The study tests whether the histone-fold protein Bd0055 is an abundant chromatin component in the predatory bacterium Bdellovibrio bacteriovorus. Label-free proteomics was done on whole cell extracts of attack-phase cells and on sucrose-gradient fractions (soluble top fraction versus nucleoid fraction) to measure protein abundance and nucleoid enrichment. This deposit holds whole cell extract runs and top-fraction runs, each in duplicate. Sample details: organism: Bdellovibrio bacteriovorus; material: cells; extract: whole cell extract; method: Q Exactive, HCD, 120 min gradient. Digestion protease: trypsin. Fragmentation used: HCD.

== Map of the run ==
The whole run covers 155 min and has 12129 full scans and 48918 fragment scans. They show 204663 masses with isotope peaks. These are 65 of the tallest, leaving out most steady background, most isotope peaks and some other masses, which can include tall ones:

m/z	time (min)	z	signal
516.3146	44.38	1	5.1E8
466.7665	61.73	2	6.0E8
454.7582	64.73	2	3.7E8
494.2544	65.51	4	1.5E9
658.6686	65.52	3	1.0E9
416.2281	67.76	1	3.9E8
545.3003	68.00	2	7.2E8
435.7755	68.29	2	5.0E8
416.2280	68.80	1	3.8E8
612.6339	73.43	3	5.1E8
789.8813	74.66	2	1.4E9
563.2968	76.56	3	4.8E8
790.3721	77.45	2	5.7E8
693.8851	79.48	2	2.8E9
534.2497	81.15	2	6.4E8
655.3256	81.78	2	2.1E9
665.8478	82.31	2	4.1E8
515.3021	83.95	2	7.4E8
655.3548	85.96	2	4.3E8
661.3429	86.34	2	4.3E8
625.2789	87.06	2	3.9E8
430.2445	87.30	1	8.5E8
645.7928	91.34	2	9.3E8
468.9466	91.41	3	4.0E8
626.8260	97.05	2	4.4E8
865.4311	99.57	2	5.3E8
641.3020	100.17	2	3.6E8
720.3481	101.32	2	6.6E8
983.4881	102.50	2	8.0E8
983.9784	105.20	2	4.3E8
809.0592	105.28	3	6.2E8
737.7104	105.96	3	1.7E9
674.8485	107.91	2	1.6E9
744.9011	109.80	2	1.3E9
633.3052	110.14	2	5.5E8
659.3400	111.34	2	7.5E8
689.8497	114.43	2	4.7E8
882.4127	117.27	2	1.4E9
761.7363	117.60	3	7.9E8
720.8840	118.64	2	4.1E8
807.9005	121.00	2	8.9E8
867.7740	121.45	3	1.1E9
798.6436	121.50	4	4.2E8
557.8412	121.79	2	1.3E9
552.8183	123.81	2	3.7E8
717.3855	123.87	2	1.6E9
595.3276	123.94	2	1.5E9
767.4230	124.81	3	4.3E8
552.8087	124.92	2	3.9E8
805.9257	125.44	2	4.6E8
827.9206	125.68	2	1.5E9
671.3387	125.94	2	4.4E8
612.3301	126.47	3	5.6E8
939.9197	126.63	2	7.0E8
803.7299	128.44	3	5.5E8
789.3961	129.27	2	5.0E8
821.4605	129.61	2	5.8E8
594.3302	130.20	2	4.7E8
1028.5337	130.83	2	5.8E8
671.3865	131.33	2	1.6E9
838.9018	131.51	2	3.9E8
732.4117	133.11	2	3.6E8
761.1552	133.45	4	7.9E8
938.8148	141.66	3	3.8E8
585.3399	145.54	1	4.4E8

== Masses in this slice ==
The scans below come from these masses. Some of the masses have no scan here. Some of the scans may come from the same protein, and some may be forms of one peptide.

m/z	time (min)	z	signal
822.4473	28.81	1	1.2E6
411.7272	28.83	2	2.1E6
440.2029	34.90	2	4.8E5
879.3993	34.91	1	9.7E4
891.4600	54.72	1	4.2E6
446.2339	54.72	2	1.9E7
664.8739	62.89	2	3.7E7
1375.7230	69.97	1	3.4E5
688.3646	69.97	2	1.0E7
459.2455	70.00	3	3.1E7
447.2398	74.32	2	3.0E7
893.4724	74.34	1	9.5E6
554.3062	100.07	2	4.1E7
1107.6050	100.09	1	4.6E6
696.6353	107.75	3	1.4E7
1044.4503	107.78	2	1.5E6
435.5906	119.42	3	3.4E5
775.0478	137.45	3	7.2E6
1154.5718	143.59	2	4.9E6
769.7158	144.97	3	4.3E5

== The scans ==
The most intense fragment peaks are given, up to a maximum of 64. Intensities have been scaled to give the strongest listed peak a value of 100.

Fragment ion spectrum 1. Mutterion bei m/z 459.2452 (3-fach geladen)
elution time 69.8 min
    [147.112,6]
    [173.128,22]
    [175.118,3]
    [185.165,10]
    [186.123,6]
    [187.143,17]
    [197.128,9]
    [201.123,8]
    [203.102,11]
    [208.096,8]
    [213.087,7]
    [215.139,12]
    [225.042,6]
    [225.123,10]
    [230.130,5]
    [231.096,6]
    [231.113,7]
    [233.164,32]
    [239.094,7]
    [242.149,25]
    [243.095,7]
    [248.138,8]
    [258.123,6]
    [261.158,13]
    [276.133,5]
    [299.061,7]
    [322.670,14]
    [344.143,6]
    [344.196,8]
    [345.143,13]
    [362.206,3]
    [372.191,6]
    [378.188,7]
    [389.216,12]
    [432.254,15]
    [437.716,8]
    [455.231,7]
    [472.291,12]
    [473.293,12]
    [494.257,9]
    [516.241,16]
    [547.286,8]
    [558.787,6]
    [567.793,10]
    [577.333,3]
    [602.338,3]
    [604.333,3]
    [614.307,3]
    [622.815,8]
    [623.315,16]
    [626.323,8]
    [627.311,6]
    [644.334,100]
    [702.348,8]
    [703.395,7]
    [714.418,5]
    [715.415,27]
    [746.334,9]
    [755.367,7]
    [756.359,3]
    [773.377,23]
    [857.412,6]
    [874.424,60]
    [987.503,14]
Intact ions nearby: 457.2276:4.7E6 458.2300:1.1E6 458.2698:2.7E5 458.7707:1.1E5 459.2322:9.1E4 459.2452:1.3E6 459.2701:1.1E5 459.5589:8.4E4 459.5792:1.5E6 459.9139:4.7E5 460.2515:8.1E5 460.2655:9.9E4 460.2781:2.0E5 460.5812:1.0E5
ID: IQFLTEPDREK (prob. 0.99)
Source protein: Putative transcriptional regulator (Bd3465, Q6MHS5)
Labelled peaks:
    [147.112,6] [y1+]
    [173.128,22] [unknown]
    [175.118,3] [unknown]
    [185.165,10] [unknown]
    [186.123,6] [unknown]
    [187.143,17] [LT-CO internal]
    [197.128,9] [LT-H2O internal]
    [201.123,8] [unknown]
    [203.102,11] [TE-CO internal]
    [208.096,8] [unknown]
    [213.087,7] [PD internal]
    [215.139,12] [LT internal]
    [225.042,6] [unknown]
    [225.123,10] [b2-NH3+]
    [230.130,5] [unknown]
    [231.096,6] [TE internal]
    [231.113,7] [unknown]
    [233.164,32] [FL-CO internal]
    [239.094,7] [unknown]
    [242.149,25] [b2+]
    [243.095,7] [unknown]
    [248.138,8] [QF-CO internal]
    [258.123,6] [unknown]
    [261.158,13] [FL internal]
    [276.133,5] [QF internal]
    [299.061,7] [unknown]
    [322.670,14] [y5++]
    [344.143,6] [unknown]
    [344.196,8] [FLT-H2O internal]
    [345.143,13] [unknown]
    [362.206,3] [FLT internal]
    [372.191,6] [b3-NH3+]
    [378.188,7] [y6-H2O++]
    [389.216,12] [b3+]
    [432.254,15] [y3+]
    [437.716,8] [y7++]
    [455.231,7] [unknown]
    [472.291,12] [unknown]
    [473.293,12] [unknown]
    [494.257,9] [y8++]
    [516.241,16] [unknown]
    [547.286,8] [y4+]
    [558.787,6] [y9-H2O++]
    [567.793,10] [y9++]
    [577.333,3] [unknown]
    [602.338,3] [unknown]
    [604.333,3] [unknown]
    [614.307,3] [unknown]
    [622.815,8] [y10-H2O++]
    [623.315,16] [unknown]
    [626.323,8] [y5-H2O+]
    [627.311,6] [y5-NH3+]
    [644.334,100] [y5+]
    [702.348,8] [unknown]
    [703.395,7] [unknown]
    [714.418,5] [unknown]
    [715.415,27] [unknown]
    [746.334,9] [unknown]
    [755.367,7] [y6-H2O+]
    [756.359,3] [y6-NH3+]
    [773.377,23] [y6+]
    [857.412,6] [unknown]
    [874.424,60] [y7+]
    [987.503,14] [y8+]

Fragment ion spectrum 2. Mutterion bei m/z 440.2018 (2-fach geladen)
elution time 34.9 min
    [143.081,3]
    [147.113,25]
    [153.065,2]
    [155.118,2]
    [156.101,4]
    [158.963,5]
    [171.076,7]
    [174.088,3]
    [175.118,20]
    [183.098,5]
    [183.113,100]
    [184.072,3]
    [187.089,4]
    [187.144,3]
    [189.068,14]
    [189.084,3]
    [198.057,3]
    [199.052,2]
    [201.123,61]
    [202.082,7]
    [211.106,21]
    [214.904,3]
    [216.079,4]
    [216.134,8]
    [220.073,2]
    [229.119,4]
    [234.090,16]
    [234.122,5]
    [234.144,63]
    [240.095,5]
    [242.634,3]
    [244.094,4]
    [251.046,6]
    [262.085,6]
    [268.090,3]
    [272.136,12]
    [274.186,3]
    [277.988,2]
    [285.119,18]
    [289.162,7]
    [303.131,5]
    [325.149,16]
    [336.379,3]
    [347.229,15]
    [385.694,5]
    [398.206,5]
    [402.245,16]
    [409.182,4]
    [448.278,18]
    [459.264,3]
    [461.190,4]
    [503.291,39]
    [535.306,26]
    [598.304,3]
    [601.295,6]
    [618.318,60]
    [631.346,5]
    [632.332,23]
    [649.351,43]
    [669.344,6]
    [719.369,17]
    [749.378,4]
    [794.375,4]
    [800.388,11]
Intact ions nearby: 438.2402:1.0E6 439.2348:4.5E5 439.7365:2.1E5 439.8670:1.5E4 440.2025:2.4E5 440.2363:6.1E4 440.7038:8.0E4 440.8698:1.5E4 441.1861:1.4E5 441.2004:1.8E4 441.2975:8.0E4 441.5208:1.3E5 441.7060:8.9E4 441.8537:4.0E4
ID: C[Carbamidomethyl]TDTLNR (prob. 0.99)
Source protein: Putative transcriptional regulator (Bd3465, Q6MHS5)
Labelled peaks:
    [143.081,3] [unknown]
    [147.113,25] [unknown]
    [153.065,2] [unknown]
    [155.118,2] [unknown]
    [156.101,4] [unknown]
    [158.963,5] [unknown]
    [171.076,7] [unknown]
    [174.088,3] [unknown]
    [175.118,20] [y1+]
    [183.098,5] [unknown]
    [183.113,100] [unknown]
    [184.072,3] [unknown]
    [187.089,4] [unknown]
    [187.144,3] [unknown]
    [189.068,14] [unknown]
    [189.084,3] [unknown]
    [198.057,3] [unknown]
    [199.052,2] [unknown]
    [201.123,61] [unknown]
    [202.082,7] [unknown]
    [211.106,21] [unknown]
    [214.904,3] [unknown]
    [216.079,4] [unknown]
    [216.134,8] [unknown]
    [220.073,2] [unknown]
    [229.119,4] [unknown]
    [234.090,16] [a2+]
    [234.122,5] [unknown]
    [234.144,63] [unknown]
    [240.095,5] [unknown]
    [242.634,3] [unknown]
    [244.094,4] [unknown]
    [251.046,6] [unknown]
    [262.085,6] [b2+]
    [268.090,3] [unknown]
    [272.136,12] [y2-NH3+]
    [274.186,3] [unknown]
    [277.988,2] [unknown]
    [285.119,18] [unknown]
    [289.162,7] [y2+]
    [303.131,5] [unknown]
    [325.149,16] [unknown]
    [336.379,3] [unknown]
    [347.229,15] [unknown]
    [385.694,5] [unknown]
    [398.206,5] [unknown]
    [402.245,16] [y3+]
    [409.182,4] [unknown]
    [448.278,18] [unknown]
    [459.264,3] [unknown]
    [461.190,4] [unknown]
    [503.291,39] [y4+]
    [535.306,26] [unknown]
    [598.304,3] [unknown]
    [601.295,6] [y5-NH3+]
    [618.318,60] [y5+]
    [631.346,5] [unknown]
    [632.332,23] [unknown]
    [649.351,43] [unknown]
    [669.344,6] [unknown]
    [719.369,17] [y6+]
    [749.378,4] [unknown]
    [794.375,4] [unknown]
    [800.388,11] [unknown]
Another precursor seems to contribute: EVNSTISK (2+), giving y1+ (147.113) | b2+ (229.119) | y2+ (234.144) | y3+ (347.229) | y4+ (448.278) | y5+ (535.306) | y6+ (649.351)

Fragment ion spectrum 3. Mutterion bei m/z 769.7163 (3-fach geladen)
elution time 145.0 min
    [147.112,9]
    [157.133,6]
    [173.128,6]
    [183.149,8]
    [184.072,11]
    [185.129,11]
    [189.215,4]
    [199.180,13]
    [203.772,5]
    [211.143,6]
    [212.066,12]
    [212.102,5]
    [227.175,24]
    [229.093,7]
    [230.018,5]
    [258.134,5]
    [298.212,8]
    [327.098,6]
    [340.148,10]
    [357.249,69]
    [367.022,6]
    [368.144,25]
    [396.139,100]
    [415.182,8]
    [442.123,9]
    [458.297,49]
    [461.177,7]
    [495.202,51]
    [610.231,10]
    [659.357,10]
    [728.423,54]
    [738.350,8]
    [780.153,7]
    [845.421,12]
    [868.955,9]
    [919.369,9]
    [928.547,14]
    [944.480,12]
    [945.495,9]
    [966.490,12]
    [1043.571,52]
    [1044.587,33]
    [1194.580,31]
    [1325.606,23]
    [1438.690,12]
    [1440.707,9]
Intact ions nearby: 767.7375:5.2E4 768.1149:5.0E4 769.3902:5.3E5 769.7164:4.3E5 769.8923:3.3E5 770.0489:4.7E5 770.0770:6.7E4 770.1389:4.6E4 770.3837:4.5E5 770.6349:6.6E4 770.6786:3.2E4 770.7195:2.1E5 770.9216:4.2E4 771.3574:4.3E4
ID: NNDDIAIIIMSYVADHDIFK (prob. 0.90)
Source protein: Putative transcriptional regulator (Bd3465, Q6MHS5)
Labelled peaks:
    [147.112,9] [y1+]
    [157.133,6] [unknown]
    [173.128,6] [unknown]
    [183.149,8] [unknown]
    [184.072,11] [unknown]
    [185.129,11] [unknown]
    [189.215,4] [unknown]
    [199.180,13] [unknown]
    [203.772,5] [unknown]
    [211.143,6] [unknown]
    [212.066,12] [b2-NH3+]
    [212.102,5] [unknown]
    [227.175,24] [unknown]
    [229.093,7] [b2+]
    [230.018,5] [unknown]
    [258.134,5] [unknown]
    [298.212,8] [unknown]
    [327.098,6] [b3-NH3+]
    [340.148,10] [unknown]
    [357.249,69] [unknown]
    [367.022,6] [unknown]
    [368.144,25] [unknown]
    [396.139,100] [unknown]
    [415.182,8] [unknown]
    [442.123,9] [b4-NH3+]
    [458.297,49] [unknown]
    [461.177,7] [unknown]
    [495.202,51] [unknown]
    [610.231,10] [unknown]
    [659.357,10] [y5+]
    [728.423,54] [unknown]
    [738.350,8] [b7-H2O+]
    [780.153,7] [unknown]
    [845.421,12] [y7+]
    [868.955,9] [unknown]
    [919.369,9] [unknown]
    [928.547,14] [unknown]
    [944.480,12] [y8+]
    [945.495,9] [unknown]
    [966.490,12] [unknown]
    [1043.571,52] [unknown]
    [1044.587,33] [unknown]
    [1194.580,31] [y10+]
    [1325.606,23] [y11+]
    [1438.690,12] [y12+]
    [1440.707,9] [unknown]

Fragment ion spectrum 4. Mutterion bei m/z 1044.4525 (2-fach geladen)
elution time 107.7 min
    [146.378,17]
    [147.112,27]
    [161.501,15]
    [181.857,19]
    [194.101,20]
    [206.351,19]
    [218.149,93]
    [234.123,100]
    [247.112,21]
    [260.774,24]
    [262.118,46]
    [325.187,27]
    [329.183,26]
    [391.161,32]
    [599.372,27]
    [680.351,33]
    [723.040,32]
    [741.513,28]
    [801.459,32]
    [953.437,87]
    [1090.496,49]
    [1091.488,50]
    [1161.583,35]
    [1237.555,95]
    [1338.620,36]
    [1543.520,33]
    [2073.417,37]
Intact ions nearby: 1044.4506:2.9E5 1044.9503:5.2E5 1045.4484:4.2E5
ID: NFENC[Carbamidomethyl]SVFHGSEWFEAK (prob. 0.99)
Source protein: Putative transcriptional regulator (Bd3465, Q6MHS5)
Labelled peaks:
    [146.378,17] [unknown]
    [147.112,27] [y1+]
    [161.501,15] [unknown]
    [181.857,19] [unknown]
    [194.101,20] [unknown]
    [206.351,19] [unknown]
    [218.149,93] [y2+]
    [234.123,100] [a2+]
    [247.112,21] [unknown]
    [260.774,24] [unknown]
    [262.118,46] [b2+]
    [325.187,27] [unknown]
    [329.183,26] [y3-H2O+]
    [391.161,32] [b3+]
    [599.372,27] [unknown]
    [680.351,33] [unknown]
    [723.040,32] [unknown]
    [741.513,28] [unknown]
    [801.459,32] [unknown]
    [953.437,87] [y8+]
    [1090.496,49] [y9+]
    [1091.488,50] [unknown]
    [1161.583,35] [unknown]
    [1237.555,95] [y10+]
    [1338.620,36] [unknown]
    [1543.520,33] [unknown]
    [2073.417,37] [unknown]

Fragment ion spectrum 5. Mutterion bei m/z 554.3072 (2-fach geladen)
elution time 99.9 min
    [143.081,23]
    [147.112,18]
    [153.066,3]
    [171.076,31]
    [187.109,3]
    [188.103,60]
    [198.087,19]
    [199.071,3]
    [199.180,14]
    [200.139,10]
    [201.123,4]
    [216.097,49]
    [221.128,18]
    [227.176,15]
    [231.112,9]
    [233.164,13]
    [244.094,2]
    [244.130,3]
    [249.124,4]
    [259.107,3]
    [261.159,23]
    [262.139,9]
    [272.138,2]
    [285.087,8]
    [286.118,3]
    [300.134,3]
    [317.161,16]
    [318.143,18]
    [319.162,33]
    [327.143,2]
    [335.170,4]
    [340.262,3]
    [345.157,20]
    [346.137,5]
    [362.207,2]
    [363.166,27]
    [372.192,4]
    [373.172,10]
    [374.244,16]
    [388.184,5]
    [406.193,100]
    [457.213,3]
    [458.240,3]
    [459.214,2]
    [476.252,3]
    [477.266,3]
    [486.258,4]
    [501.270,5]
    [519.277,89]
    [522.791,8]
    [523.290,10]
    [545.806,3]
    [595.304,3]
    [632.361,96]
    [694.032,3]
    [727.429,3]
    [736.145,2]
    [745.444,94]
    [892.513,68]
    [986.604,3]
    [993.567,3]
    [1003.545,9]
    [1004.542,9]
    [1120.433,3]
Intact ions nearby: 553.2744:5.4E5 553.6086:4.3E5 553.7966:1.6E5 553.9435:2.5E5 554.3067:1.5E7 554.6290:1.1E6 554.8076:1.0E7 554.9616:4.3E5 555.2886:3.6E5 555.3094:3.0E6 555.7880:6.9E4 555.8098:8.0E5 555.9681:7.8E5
ID: NTFLIISGDK (prob. 0.99)
Source protein: Putative transcriptional regulator (Bd3465, Q6MHS5)
Labelled peaks:
    [143.081,23] [unknown]
    [147.112,18] [y1+]
    [153.066,3] [unknown]
    [171.076,31] [unknown]
    [187.109,3] [unknown]
    [188.103,60] [a2+]
    [198.087,19] [b2-H2O+]
    [199.071,3] [b2-NH3+]
    [199.180,14] [LI-CO internal]
    [200.139,10] [unknown]
    [201.123,4] [IS internal]
    [216.097,49] [b2+]
    [221.128,18] [TF-CO internal]
    [227.176,15] [LI internal]
    [231.112,9] [TF-H2O internal]
    [233.164,13] [FL-CO internal]
    [244.094,2] [unknown]
    [244.130,3] [y2-H2O+]
    [249.124,4] [TF internal]
    [259.107,3] [unknown]
    [261.159,23] [FL internal]
    [262.139,9] [y2+]
    [272.138,2] [unknown]
    [285.087,8] [unknown]
    [286.118,3] [unknown]
    [300.134,3] [unknown]
    [317.161,16] [unknown]
    [318.143,18] [unknown]
    [319.162,33] [y3+]
    [327.143,2] [unknown]
    [335.170,4] [a3+]
    [340.262,3] [unknown]
    [345.157,20] [b3-H2O+]
    [346.137,5] [b3-NH3+]
    [362.207,2] [TFL internal]
    [363.166,27] [b3+]
    [372.192,4] [unknown]
    [373.172,10] [ISGD internal]
    [374.244,16] [FLI internal]
    [388.184,5] [y4-H2O+]
    [406.193,100] [y4+]
    [457.213,3] [unknown]
    [458.240,3] [b4-H2O+]
    [459.214,2] [unknown]
    [476.252,3] [b4+]
    [477.266,3] [unknown]
    [486.258,4] [unknown]
    [501.270,5] [y5-H2O+]
    [519.277,89] [y5+]
    [522.791,8] [unknown]
    [523.290,10] [unknown]
    [545.806,3] [unknown]
    [595.304,3] [unknown]
    [632.361,96] [y6+]
    [694.032,3] [unknown]
    [727.429,3] [y7-H2O+]
    [736.145,2] [unknown]
    [745.444,94] [y7+]
    [892.513,68] [y8+]
    [986.604,3] [unknown]
    [993.567,3] [y9+]
    [1003.545,9] [unknown]
    [1004.542,9] [unknown]
    [1120.433,3] [unknown]

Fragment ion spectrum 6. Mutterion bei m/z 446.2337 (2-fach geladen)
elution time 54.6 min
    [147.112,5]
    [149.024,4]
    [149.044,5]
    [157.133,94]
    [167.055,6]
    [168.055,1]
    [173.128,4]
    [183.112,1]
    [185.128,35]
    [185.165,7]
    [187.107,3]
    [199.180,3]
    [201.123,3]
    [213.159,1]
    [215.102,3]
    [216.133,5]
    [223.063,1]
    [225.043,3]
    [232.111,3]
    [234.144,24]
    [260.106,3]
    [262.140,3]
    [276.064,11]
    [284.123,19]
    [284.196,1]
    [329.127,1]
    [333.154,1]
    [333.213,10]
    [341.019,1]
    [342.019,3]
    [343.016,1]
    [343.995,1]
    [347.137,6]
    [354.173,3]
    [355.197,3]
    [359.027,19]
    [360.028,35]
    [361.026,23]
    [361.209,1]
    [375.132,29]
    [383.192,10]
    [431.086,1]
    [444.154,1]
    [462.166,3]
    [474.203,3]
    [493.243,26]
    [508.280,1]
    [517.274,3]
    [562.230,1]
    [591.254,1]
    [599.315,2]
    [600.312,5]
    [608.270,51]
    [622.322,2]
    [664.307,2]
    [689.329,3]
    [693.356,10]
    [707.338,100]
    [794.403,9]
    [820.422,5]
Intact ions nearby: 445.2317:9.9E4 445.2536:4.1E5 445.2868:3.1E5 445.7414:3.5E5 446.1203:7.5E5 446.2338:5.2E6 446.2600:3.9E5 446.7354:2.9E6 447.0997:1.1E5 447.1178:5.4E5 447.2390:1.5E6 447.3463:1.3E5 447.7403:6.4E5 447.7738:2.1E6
ID: ALVDC[Carbamidomethyl]VSK (prob. 0.99)
Source protein: Putative transcriptional regulator (Bd3465, Q6MHS5)
Labelled peaks:
    [147.112,5] [y1+]
    [149.024,4] [unknown]
    [149.044,5] [unknown]
    [157.133,94] [a2+]
    [167.055,6] [unknown]
    [168.055,1] [unknown]
    [173.128,4] [unknown]
    [183.112,1] [unknown]
    [185.128,35] [b2+]
    [185.165,7] [LV-CO internal]
    [187.107,3] [VS internal]
    [199.180,3] [unknown]
    [201.123,3] [unknown]
    [213.159,1] [LV internal]
    [215.102,3] [VD internal]
    [216.133,5] [y2-H2O+]
    [223.063,1] [unknown]
    [225.043,3] [unknown]
    [232.111,3] [C[Carbamidomethyl]V-CO internal]
    [234.144,24] [y2+]
    [260.106,3] [C[Carbamidomethyl]V internal]
    [262.140,3] [unknown]
    [276.064,11] [DC[Carbamidomethyl] internal]
    [284.123,19] [unknown]
    [284.196,1] [b3+]
    [329.127,1] [C[Carbamidomethyl]VS-H2O internal]
    [333.154,1] [unknown]
    [333.213,10] [y3+]
    [341.019,1] [unknown]
    [342.019,3] [unknown]
    [343.016,1] [unknown]
    [343.995,1] [unknown]
    [347.137,6] [C[Carbamidomethyl]VS internal]
    [354.173,3] [y6++]
    [355.197,3] [unknown]
    [359.027,19] [unknown]
    [360.028,35] [unknown]
    [361.026,23] [unknown]
    [361.209,1] [unknown]
    [375.132,29] [VDC[Carbamidomethyl] internal]
    [383.192,10] [unknown]
    [431.086,1] [unknown]
    [444.154,1] [unknown]
    [462.166,3] [DC[Carbamidomethyl]VS internal]
    [474.203,3] [VDC[Carbamidomethyl]V internal]
    [493.243,26] [y4+]
    [508.280,1] [unknown]
    [517.274,3] [unknown]
    [562.230,1] [unknown]
    [591.254,1] [unknown]
    [599.315,2] [unknown]
    [600.312,5] [unknown]
    [608.270,51] [y5+]
    [622.322,2] [unknown]
    [664.307,2] [unknown]
    [689.329,3] [y6-H2O+]
    [693.356,10] [unknown]
    [707.338,100] [y6+]
    [794.403,9] [unknown]
    [820.422,5] [y7+]

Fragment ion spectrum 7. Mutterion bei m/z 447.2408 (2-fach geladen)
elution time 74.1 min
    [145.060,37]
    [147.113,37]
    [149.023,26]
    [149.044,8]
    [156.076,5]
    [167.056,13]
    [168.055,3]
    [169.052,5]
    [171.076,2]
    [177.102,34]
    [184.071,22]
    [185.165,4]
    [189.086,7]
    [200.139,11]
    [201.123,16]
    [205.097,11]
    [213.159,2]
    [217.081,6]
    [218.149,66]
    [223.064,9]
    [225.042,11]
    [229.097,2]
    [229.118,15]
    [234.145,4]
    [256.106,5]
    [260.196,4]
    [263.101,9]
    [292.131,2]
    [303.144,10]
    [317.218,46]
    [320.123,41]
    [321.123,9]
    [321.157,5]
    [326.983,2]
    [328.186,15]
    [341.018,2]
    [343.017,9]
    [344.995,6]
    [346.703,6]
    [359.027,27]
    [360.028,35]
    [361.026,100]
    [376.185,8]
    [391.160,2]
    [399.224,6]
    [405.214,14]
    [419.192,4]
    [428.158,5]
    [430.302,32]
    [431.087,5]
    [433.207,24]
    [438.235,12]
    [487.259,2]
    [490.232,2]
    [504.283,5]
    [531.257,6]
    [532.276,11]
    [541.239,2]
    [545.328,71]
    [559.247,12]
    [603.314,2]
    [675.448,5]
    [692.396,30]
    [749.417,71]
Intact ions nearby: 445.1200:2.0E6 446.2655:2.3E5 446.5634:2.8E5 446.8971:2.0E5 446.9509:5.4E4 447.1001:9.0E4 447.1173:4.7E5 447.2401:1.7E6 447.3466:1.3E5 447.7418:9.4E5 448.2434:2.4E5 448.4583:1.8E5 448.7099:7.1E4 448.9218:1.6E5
ID: GSGFDIVAK (prob. 0.99)
Source protein: Putative transcriptional regulator (Bd3465, Q6MHS5)
Labelled peaks:
    [145.060,37] [b2+]
    [147.113,37] [y1+]
    [149.023,26] [unknown]
    [149.044,8] [unknown]
    [156.076,5] [unknown]
    [167.056,13] [unknown]
    [168.055,3] [unknown]
    [169.052,5] [unknown]
    [171.076,2] [unknown]
    [177.102,34] [GF-CO internal]
    [184.071,22] [b3-H2O+]
    [185.165,4] [IV-CO internal]
    [189.086,7] [unknown]
    [200.139,11] [y2-H2O+]
    [201.123,16] [y2-NH3+]
    [205.097,11] [GF internal]
    [213.159,2] [IV internal]
    [217.081,6] [unknown]
    [218.149,66] [y2+]
    [223.064,9] [unknown]
    [225.042,11] [unknown]
    [229.097,2] [unknown]
    [229.118,15] [DI internal]
    [234.145,4] [unknown]
    [256.106,5] [unknown]
    [260.196,4] [unknown]
    [263.101,9] [FD internal]
    [292.131,2] [SGF internal]
    [303.144,10] [unknown]
    [317.218,46] [y3+]
    [320.123,41] [GFD internal]
    [321.123,9] [unknown]
    [321.157,5] [unknown]
    [326.983,2] [unknown]
    [328.186,15] [DIV internal]
    [341.018,2] [unknown]
    [343.017,9] [unknown]
    [344.995,6] [unknown]
    [346.703,6] [y6++]
    [359.027,27] [unknown]
    [360.028,35] [unknown]
    [361.026,100] [unknown]
    [376.185,8] [FDI internal]
    [391.160,2] [unknown]
    [399.224,6] [DIVA internal]
    [405.214,14] [unknown]
    [419.192,4] [unknown]
    [428.158,5] [unknown]
    [430.302,32] [y4+]
    [431.087,5] [unknown]
    [433.207,24] [GFDI internal]
    [438.235,12] [parent-H2O++]
    [487.259,2] [unknown]
    [490.232,2] [unknown]
    [504.283,5] [unknown]
    [531.257,6] [unknown]
    [532.276,11] [unknown]
    [541.239,2] [unknown]
    [545.328,71] [y5+]
    [559.247,12] [b6-H2O+]
    [603.314,2] [unknown]
    [675.448,5] [unknown]
    [692.396,30] [y6+]
    [749.417,71] [y7+]

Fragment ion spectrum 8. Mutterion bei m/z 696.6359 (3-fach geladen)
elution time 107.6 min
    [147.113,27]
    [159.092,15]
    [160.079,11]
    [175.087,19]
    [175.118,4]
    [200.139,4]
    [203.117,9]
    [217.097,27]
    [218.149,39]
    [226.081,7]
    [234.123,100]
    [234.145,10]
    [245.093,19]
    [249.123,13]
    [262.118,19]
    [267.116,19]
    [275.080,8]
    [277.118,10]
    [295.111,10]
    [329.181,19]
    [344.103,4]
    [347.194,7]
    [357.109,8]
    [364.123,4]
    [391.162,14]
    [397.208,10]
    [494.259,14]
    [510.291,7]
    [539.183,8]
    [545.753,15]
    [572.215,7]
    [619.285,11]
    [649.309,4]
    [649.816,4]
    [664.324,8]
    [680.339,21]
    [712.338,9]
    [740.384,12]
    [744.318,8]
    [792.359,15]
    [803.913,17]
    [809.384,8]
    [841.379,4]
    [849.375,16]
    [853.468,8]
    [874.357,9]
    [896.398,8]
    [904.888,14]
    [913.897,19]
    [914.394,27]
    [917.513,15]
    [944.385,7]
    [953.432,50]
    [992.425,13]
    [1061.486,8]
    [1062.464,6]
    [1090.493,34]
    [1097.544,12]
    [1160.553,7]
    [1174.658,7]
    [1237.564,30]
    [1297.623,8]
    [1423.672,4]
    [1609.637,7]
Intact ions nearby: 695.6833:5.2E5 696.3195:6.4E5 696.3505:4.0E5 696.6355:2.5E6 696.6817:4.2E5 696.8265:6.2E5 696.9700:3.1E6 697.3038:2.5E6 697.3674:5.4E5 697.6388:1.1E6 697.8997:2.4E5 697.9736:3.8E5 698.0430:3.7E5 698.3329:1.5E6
Same neutral mass as scan 4, at another charge and at about the same time. Recurring here: that scan's b2+, b3+, y1+, y2+, y8+, y9+ and y10+.
ID: NFENC[Carbamidomethyl]SVFHGSEWFEAK (prob. 0.99)
Source protein: Putative transcriptional regulator (Bd3465, Q6MHS5)
Labelled peaks:
    [147.113,27] [y1+]
    [159.092,15] [Imm-W]
    [160.079,11] [unknown]
    [175.087,19] [unknown]
    [175.118,4] [unknown]
    [200.139,4] [y2-H2O+]
    [203.117,9] [unknown]
    [217.097,27] [unknown]
    [218.149,39] [y2+]
    [226.081,7] [unknown]
    [234.123,100] [a2+]
    [234.145,10] [unknown]
    [245.093,19] [b2-NH3+]
    [249.123,13] [FE-CO internal]
    [262.118,19] [b2+]
    [267.116,19] [unknown]
    [275.080,8] [NC[Carbamidomethyl] internal]
    [277.118,10] [FE internal]
    [295.111,10] [unknown]
    [329.181,19] [y3-H2O+]
    [344.103,4] [unknown]
    [347.194,7] [y3+]
    [357.109,8] [unknown]
    [364.123,4] [unknown]
    [391.162,14] [b3+]
    [397.208,10] [unknown]
    [494.259,14] [y4+]
    [510.291,7] [unknown]
    [539.183,8] [unknown]
    [545.753,15] [y9++]
    [572.215,7] [unknown]
    [619.285,11] [y10++]
    [649.309,4] [unknown]
    [649.816,4] [unknown]
    [664.324,8] [unknown]
    [680.339,21] [y5+]
    [712.338,9] [y12++]
    [740.384,12] [unknown]
    [744.318,8] [unknown]
    [792.359,15] [y13++]
    [803.913,17] [unknown]
    [809.384,8] [y6+]
    [841.379,4] [unknown]
    [849.375,16] [y14++]
    [853.468,8] [unknown]
    [874.357,9] [unknown]
    [896.398,8] [unknown]
    [904.888,14] [y15-H2O++]
    [913.897,19] [y15++]
    [914.394,27] [y15++ iso1]
    [917.513,15] [unknown]
    [944.385,7] [unknown]
    [953.432,50] [y8+]
    [992.425,13] [unknown]
    [1061.486,8] [unknown]
    [1062.464,6] [unknown]
    [1090.493,34] [y9+]
    [1097.544,12] [unknown]
    [1160.553,7] [unknown]
    [1174.658,7] [unknown]
    [1237.564,30] [y10+]
    [1297.623,8] [unknown]
    [1423.672,4] [y12+]
    [1609.637,7] [unknown]

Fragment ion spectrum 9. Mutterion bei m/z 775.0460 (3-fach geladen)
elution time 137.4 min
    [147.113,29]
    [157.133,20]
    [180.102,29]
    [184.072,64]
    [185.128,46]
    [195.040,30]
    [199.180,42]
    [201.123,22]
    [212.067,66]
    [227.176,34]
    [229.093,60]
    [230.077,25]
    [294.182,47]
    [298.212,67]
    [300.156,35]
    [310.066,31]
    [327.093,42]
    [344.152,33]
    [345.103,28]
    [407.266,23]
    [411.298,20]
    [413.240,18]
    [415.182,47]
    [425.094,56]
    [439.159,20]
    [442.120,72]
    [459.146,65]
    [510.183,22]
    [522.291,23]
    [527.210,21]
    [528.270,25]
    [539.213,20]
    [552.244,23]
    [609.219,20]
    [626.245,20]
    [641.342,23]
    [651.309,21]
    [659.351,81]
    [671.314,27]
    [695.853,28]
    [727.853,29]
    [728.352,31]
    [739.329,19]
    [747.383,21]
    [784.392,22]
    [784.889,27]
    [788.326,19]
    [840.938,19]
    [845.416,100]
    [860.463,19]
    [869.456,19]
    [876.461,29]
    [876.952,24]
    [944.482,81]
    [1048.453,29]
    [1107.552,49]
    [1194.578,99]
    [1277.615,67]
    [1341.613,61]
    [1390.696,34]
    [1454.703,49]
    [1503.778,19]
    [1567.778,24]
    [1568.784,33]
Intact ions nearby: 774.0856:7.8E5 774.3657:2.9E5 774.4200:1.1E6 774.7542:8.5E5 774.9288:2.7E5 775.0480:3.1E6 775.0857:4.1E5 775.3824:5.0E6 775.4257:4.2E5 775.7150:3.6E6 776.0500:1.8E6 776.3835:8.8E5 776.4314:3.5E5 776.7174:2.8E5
Compared with scan 3, the neutral mass is about 15.99 Da heavier. The peaks in common include scan 3's b2+, y1+, y5+, y7+, y8+ and y10+. Shifted by that mass: scan 3's y11+ to 1341.613, y12+ to 1454.703.
ID: NNDDIAIIIM[Oxidation]SYVADHDIFK (prob. 0.99)
Source protein: Putative transcriptional regulator (Bd3465, Q6MHS5)
Labelled peaks:
    [147.113,29] [y1+]
    [157.133,20] [IA-CO internal]
    [180.102,29] [unknown]
    [184.072,64] [unknown]
    [185.128,46] [IA internal]
    [195.040,30] [unknown]
    [199.180,42] [II-CO internal]
    [201.123,22] [unknown]
    [212.067,66] [b2-NH3+]
    [227.176,34] [II internal]
    [229.093,60] [b2+]
    [230.077,25] [ND internal]
    [294.182,47] [y2+]
    [298.212,67] [IAI internal]
    [300.156,35] [DIA internal]
    [310.066,31] [unknown]
    [327.093,42] [b3-NH3+]
    [344.152,33] [unknown]
    [345.103,28] [NDD internal]
    [407.266,23] [y3+]
    [411.298,20] [IAII internal]
    [413.240,18] [DIAI internal]
    [415.182,47] [DDIA internal]
    [425.094,56] [unknown]
    [439.159,20] [ADHD internal]
    [442.120,72] [b4-NH3+]
    [459.146,65] [b4+]
    [510.183,22] [unknown]
    [522.291,23] [y4+]
    [527.210,21] [unknown]
    [528.270,25] [unknown]
    [539.213,20] [unknown]
    [552.244,23] [unknown]
    [609.219,20] [unknown]
    [626.245,20] [b6-NH3+]
    [641.342,23] [y5-H2O+]
    [651.309,21] [unknown]
    [659.351,81] [y5+]
    [671.314,27] [y11++]
    [695.853,28] [y12-CH4SO++]
    [727.853,29] [y12++]
    [728.352,31] [y12++ iso1]
    [739.329,19] [b7-NH3+]
    [747.383,21] [unknown]
    [784.392,22] [y13++]
    [784.889,27] [y13++ iso1]
    [788.326,19] [unknown]
    [840.938,19] [y14++]
    [845.416,100] [y7+]
    [860.463,19] [unknown]
    [869.456,19] [unknown]
    [876.461,29] [y15++]
    [876.952,24] [unknown]
    [944.482,81] [y8+]
    [1048.453,29] [unknown]
    [1107.552,49] [y9+]
    [1194.578,99] [y10+]
    [1277.615,67] [y11-CH4SO+]
    [1341.613,61] [y11+]
    [1390.696,34] [y12-CH4SO+]
    [1454.703,49] [y12+]
    [1503.778,19] [y13-CH4SO+]
    [1567.778,24] [y13+]
    [1568.784,33] [y13+ iso1]

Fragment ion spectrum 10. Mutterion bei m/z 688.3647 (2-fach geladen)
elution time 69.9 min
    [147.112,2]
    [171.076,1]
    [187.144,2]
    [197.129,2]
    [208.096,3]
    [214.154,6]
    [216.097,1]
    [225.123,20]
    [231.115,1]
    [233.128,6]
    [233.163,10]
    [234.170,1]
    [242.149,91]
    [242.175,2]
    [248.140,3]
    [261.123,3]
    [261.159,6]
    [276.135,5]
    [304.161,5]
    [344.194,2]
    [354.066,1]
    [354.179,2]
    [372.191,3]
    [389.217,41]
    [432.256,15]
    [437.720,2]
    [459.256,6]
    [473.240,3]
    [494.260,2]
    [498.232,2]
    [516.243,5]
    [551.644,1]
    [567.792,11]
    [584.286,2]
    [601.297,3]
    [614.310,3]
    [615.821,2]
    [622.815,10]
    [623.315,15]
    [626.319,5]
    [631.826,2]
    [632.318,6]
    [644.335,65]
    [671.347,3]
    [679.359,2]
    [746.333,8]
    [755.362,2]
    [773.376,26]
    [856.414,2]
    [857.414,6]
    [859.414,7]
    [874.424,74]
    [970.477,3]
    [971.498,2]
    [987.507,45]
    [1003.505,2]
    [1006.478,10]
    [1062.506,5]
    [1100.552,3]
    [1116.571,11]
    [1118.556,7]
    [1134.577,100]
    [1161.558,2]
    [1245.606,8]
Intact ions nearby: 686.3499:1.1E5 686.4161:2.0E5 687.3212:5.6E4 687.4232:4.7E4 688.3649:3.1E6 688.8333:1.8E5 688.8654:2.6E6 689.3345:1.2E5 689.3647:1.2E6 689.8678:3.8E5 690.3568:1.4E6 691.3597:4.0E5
The same neutral mass as scan 1, in a different charge state and at about the same time. The peaks in common include that scan's y3+, y5+, y6+, y7+, y7++, y8+, y8++ and y9++.
ID: IQFLTEPDREK (prob. 0.99)
Source protein: Putative transcriptional regulator (Bd3465, Q6MHS5)
Labelled peaks:
    [147.112,2] [y1+]
    [171.076,1] [unknown]
    [187.144,2] [unknown]
    [197.129,2] [unknown]
    [208.096,3] [unknown]
    [214.154,6] [a2+]
    [216.097,1] [unknown]
    [225.123,20] [b2-NH3+]
    [231.115,1] [unknown]
    [233.128,6] [unknown]
    [233.163,10] [FL-CO internal]
    [234.170,1] [unknown]
    [242.149,91] [b2+]
    [242.175,2] [unknown]
    [248.140,3] [QF-CO internal]
    [261.123,3] [unknown]
    [261.159,6] [FL internal]
    [276.135,5] [QF internal]
    [304.161,5] [unknown]
    [344.194,2] [unknown]
    [354.066,1] [unknown]
    [354.179,2] [unknown]
    [372.191,3] [b3-NH3+]
    [389.217,41] [b3+]
    [432.256,15] [y3+]
    [437.720,2] [y7++]
    [459.256,6] [unknown]
    [473.240,3] [unknown]
    [494.260,2] [y8++]
    [498.232,2] [EPDR internal]
    [516.243,5] [unknown]
    [551.644,1] [unknown]
    [567.792,11] [y9++]
    [584.286,2] [unknown]
    [601.297,3] [unknown]
    [614.310,3] [unknown]
    [615.821,2] [unknown]
    [622.815,10] [y10-H2O++]
    [623.315,15] [unknown]
    [626.319,5] [y5-H2O+]
    [631.826,2] [y10++]
    [632.318,6] [unknown]
    [644.335,65] [y5+]
    [671.347,3] [unknown]
    [679.359,2] [parent-H2O++]
    [746.333,8] [unknown]
    [755.362,2] [y6-H2O+]
    [773.376,26] [y6+]
    [856.414,2] [y7-H2O+]
    [857.414,6] [unknown]
    [859.414,7] [unknown]
    [874.424,74] [y7+]
    [970.477,3] [y8-NH3+]
    [971.498,2] [unknown]
    [987.507,45] [y8+]
    [1003.505,2] [unknown]
    [1006.478,10] [unknown]
    [1062.506,5] [unknown]
    [1100.552,3] [unknown]
    [1116.571,11] [y9-H2O+]
    [1118.556,7] [unknown]
    [1134.577,100] [y9+]
    [1161.558,2] [unknown]
    [1245.606,8] [y10-NH3+]

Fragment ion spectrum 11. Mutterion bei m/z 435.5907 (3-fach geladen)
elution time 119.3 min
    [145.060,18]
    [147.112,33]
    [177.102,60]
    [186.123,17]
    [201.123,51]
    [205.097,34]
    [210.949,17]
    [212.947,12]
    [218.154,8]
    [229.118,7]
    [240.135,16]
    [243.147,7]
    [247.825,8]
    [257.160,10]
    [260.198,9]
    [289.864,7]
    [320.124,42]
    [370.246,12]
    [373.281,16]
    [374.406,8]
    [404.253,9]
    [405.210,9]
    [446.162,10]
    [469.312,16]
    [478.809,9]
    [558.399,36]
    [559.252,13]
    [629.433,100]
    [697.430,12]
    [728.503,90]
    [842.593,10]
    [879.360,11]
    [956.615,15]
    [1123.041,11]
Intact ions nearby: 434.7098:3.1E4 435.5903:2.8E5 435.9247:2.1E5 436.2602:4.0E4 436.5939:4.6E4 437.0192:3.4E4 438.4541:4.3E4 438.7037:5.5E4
Against scan 7, the neutral mass is about 411.28 Da heavier. Shared peaks include scan 7's b2+ and y1+. Shifted by that mass: scan 7's y2+ to 629.433 (y5+ here), y3+ to 728.503 (y6+ here), y5+ to 956.615 (y8+ here).
ID: GSGFDIVAK[Carbamidomethyl]ILK (prob. 0.90)
Source protein: Putative transcriptional regulator (Bd3465, Q6MHS5)
Labelled peaks:
    [145.060,18] [b2+]
    [147.112,33] [y1+]
    [177.102,60] [GF-CO internal]
    [186.123,17] [unknown]
    [201.123,51] [DI-CO internal]
    [205.097,34] [GF internal]
    [210.949,17] [unknown]
    [212.947,12] [unknown]
    [218.154,8] [unknown]
    [229.118,7] [DI internal]
    [240.135,16] [unknown]
    [243.147,7] [unknown]
    [247.825,8] [unknown]
    [257.160,10] [AK[Carbamidomethyl] internal]
    [260.198,9] [y2+]
    [289.864,7] [unknown]
    [320.124,42] [GFD internal]
    [370.246,12] [AK[Carbamidomethyl]I internal]
    [373.281,16] [y3+]
    [374.406,8] [unknown]
    [404.253,9] [unknown]
    [405.210,9] [unknown]
    [446.162,10] [b5-H2O+]
    [469.312,16] [IVAK[Carbamidomethyl] internal]
    [478.809,9] [y8++]
    [558.399,36] [y4+]
    [559.252,13] [b6-H2O+]
    [629.433,100] [y5+]
    [697.430,12] [unknown]
    [728.503,90] [y6+]
    [842.593,10] [unknown]
    [879.360,11] [unknown]
    [956.615,15] [y8+]
    [1123.041,11] [unknown]

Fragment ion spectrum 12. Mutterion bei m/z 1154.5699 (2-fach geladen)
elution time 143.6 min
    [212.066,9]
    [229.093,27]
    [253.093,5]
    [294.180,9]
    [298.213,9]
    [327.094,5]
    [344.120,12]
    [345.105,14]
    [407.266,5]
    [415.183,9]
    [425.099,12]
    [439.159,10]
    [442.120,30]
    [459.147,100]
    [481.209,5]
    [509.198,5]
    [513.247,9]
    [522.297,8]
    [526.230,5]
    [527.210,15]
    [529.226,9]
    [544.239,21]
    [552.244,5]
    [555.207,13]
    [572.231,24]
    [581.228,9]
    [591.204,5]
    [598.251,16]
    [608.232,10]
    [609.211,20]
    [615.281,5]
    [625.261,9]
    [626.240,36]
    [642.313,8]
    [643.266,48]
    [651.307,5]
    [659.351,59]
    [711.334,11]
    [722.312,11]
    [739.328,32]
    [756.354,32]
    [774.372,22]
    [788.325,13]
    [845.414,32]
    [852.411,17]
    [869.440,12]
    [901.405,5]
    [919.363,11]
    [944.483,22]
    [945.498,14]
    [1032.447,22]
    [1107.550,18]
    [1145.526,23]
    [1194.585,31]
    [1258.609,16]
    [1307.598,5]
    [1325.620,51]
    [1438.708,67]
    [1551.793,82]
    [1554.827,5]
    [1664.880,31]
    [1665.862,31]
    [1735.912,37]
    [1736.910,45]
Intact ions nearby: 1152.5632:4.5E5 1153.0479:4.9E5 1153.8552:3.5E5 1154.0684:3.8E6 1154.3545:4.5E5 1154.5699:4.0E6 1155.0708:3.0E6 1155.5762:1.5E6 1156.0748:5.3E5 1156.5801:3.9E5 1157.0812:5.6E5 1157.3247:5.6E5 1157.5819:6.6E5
ID: NNDDIAIIIMSYVADHDIFK as its M+1 isotope (prob. 0.99)
Source protein: Putative transcriptional regulator (Bd3465, Q6MHS5)
Labelled peaks:
    [212.066,9] [b2-NH3+]
    [229.093,27] [b2+]
    [253.093,5] [DH internal]
    [294.180,9] [y2+]
    [298.213,9] [IAI internal]
    [327.094,5] [b3-NH3+]
    [344.120,12] [b3+]
    [345.105,14] [NDD internal]
    [407.266,5] [y3+]
    [415.183,9] [DDIA internal]
    [425.099,12] [unknown]
    [439.159,10] [ADHD internal]
    [442.120,30] [b4-NH3+]
    [459.147,100] [b4+]
    [481.209,5] [MSYV internal]
    [509.198,5] [unknown]
    [513.247,9] [HDIF internal]
    [522.297,8] [y4+]
    [526.230,5] [unknown]
    [527.210,15] [unknown]
    [529.226,9] [unknown]
    [544.239,21] [a5+]
    [552.244,5] [unknown]
    [555.207,13] [b5-NH3+]
    [572.231,24] [b5+]
    [581.228,9] [unknown]
    [591.204,5] [unknown]
    [598.251,16] [unknown]
    [608.232,10] [unknown]
    [609.211,20] [unknown]
    [615.281,5] [unknown]
    [625.261,9] [b6-H2O+]
    [626.240,36] [b6-NH3+]
    [642.313,8] [unknown]
    [643.266,48] [b6+]
    [651.307,5] [unknown]
    [659.351,59] [y5+]
    [711.334,11] [y12-NH3++]
    [722.312,11] [unknown]
    [739.328,32] [b7-NH3+]
    [756.354,32] [b7+]
    [774.372,22] [y6+]
    [788.325,13] [unknown]
    [845.414,32] [y7+]
    [852.411,17] [b8-NH3+]
    [869.440,12] [b8+]
    [901.405,5] [unknown]
    [919.363,11] [unknown]
    [944.483,22] [y8+]
    [945.498,14] [unknown]
    [1032.447,22] [unknown]
    [1107.550,18] [y9+]
    [1145.526,23] [unknown]
    [1194.585,31] [y10+]
    [1258.609,16] [unknown]
    [1307.598,5] [y11-H2O+]
    [1325.620,51] [y11+]
    [1438.708,67] [y12+]
    [1551.793,82] [y13+]
    [1554.827,5] [unknown]
    [1664.880,31] [y14+]
    [1665.862,31] [unknown]
    [1735.912,37] [y15+]
    [1736.910,45] [y15+ iso1]

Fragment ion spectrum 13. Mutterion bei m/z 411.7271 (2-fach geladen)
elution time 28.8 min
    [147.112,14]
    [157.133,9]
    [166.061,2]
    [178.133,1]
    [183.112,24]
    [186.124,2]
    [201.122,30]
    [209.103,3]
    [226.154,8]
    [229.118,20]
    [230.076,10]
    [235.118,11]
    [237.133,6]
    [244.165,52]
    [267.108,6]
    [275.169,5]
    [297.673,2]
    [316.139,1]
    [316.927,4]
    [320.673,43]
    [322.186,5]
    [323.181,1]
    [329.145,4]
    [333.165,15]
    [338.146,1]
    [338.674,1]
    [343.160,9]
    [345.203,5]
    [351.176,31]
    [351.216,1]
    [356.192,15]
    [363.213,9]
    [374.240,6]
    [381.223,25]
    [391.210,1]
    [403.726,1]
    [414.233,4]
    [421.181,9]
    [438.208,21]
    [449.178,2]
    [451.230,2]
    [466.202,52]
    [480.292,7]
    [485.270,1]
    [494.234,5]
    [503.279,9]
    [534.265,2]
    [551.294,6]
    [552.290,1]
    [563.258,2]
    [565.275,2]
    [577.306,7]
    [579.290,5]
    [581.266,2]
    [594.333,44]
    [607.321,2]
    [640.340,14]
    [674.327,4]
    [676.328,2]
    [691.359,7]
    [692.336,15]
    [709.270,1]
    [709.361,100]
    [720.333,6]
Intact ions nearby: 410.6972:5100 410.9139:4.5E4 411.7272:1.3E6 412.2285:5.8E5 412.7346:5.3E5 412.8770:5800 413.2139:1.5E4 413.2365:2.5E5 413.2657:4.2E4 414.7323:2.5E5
ID: LDNVHPK (prob. 0.99)
Source protein: Putative transcriptional regulator (Bd3465, Q6MHS5)
Labelled peaks:
    [147.112,14] [y1+]
    [157.133,9] [unknown]
    [166.061,2] [unknown]
    [178.133,1] [unknown]
    [183.112,24] [unknown]
    [186.124,2] [unknown]
    [201.122,30] [a2+]
    [209.103,3] [unknown]
    [226.154,8] [y2-H2O+]
    [229.118,20] [b2+]
    [230.076,10] [DN internal]
    [235.118,11] [HP internal]
    [237.133,6] [VH internal]
    [244.165,52] [y2+]
    [267.108,6] [unknown]
    [275.169,5] [unknown]
    [297.673,2] [y5++]
    [316.139,1] [unknown]
    [316.927,4] [unknown]
    [320.673,43] [unknown]
    [322.186,5] [unknown]
    [323.181,1] [unknown]
    [329.145,4] [DNV internal]
    [333.165,15] [unknown]
    [338.146,1] [unknown]
    [338.674,1] [b6++]
    [343.160,9] [b3+]
    [345.203,5] [unknown]
    [351.176,31] [NVH internal]
    [351.216,1] [unknown]
    [356.192,15] [unknown]
    [363.213,9] [y3-H2O+]
    [374.240,6] [unknown]
    [381.223,25] [y3+]
    [391.210,1] [unknown]
    [403.726,1] [unknown]
    [414.233,4] [unknown]
    [421.181,9] [unknown]
    [438.208,21] [unknown]
    [449.178,2] [unknown]
    [451.230,2] [unknown]
    [466.202,52] [DNVH internal]
    [480.292,7] [y4+]
    [485.270,1] [unknown]
    [494.234,5] [unknown]
    [503.279,9] [unknown]
    [534.265,2] [unknown]
    [551.294,6] [a5+]
    [552.290,1] [unknown]
    [563.258,2] [unknown]
    [565.275,2] [unknown]
    [577.306,7] [y5-NH3+]
    [579.290,5] [b5+]
    [581.266,2] [unknown]
    [594.333,44] [y5+]
    [607.321,2] [unknown]
    [640.340,14] [unknown]
    [674.327,4] [unknown]
    [676.328,2] [unknown]
    [691.359,7] [unknown]
    [692.336,15] [y6-NH3+]
    [709.270,1] [unknown]
    [709.361,100] [y6+]
    [720.333,6] [unknown]

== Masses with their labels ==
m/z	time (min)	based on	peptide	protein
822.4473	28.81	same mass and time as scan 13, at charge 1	LDNVHPK	Putative transcriptional regulator (Q6MHS5)
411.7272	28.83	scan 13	LDNVHPK	Putative transcriptional regulator (Q6MHS5)
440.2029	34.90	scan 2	C[Carbamidomethyl]TDTLNR	Putative transcriptional regulator (Q6MHS5)
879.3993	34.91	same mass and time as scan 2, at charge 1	C[Carbamidomethyl]TDTLNR	Putative transcriptional regulator (Q6MHS5)
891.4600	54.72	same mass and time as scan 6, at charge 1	ALVDC[Carbamidomethyl]VSK	Putative transcriptional regulator (Q6MHS5)
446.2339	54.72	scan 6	ALVDC[Carbamidomethyl]VSK	Putative transcriptional regulator (Q6MHS5)
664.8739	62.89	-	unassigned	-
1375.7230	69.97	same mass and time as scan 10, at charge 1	IQFLTEPDREK	Putative transcriptional regulator (Q6MHS5)
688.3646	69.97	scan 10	IQFLTEPDREK	Putative transcriptional regulator (Q6MHS5)
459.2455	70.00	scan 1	IQFLTEPDREK	Putative transcriptional regulator (Q6MHS5)
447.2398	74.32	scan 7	GSGFDIVAK	Putative transcriptional regulator (Q6MHS5)
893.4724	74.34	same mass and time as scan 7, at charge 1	GSGFDIVAK	Putative transcriptional regulator (Q6MHS5)
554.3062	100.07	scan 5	NTFLIISGDK	Putative transcriptional regulator (Q6MHS5)
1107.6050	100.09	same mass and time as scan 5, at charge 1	NTFLIISGDK	Putative transcriptional regulator (Q6MHS5)
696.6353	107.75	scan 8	NFENC[Carbamidomethyl]SVFHGSEWFEAK	Putative transcriptional regulator (Q6MHS5)
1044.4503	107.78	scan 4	NFENC[Carbamidomethyl]SVFHGSEWFEAK	Putative transcriptional regulator (Q6MHS5)
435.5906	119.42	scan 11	GSGFDIVAK[Carbamidomethyl]ILK	Putative transcriptional regulator (Q6MHS5)
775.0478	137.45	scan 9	NNDDIAIIIM[Oxidation]SYVADHDIFK	Putative transcriptional regulator (Q6MHS5)
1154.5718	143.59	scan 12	NNDDIAIIIMSYVADHDIFK as its M+1 isotope	Putative transcriptional regulator (Q6MHS5)
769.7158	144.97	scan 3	NNDDIAIIIMSYVADHDIFK	Putative transcriptional regulator (Q6MHS5)

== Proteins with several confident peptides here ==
- Scans 1, 2, 3, 4, 5, 6, 7, 8, 9, 10, 11, 12 and 13: 9 peptides of Putative transcriptional regulator (Bd3465, Q6MHS5). These scans cover residues 9-18, 24-47, 50-56, 67-78, 81-100 and 108-126 of its 253 residues.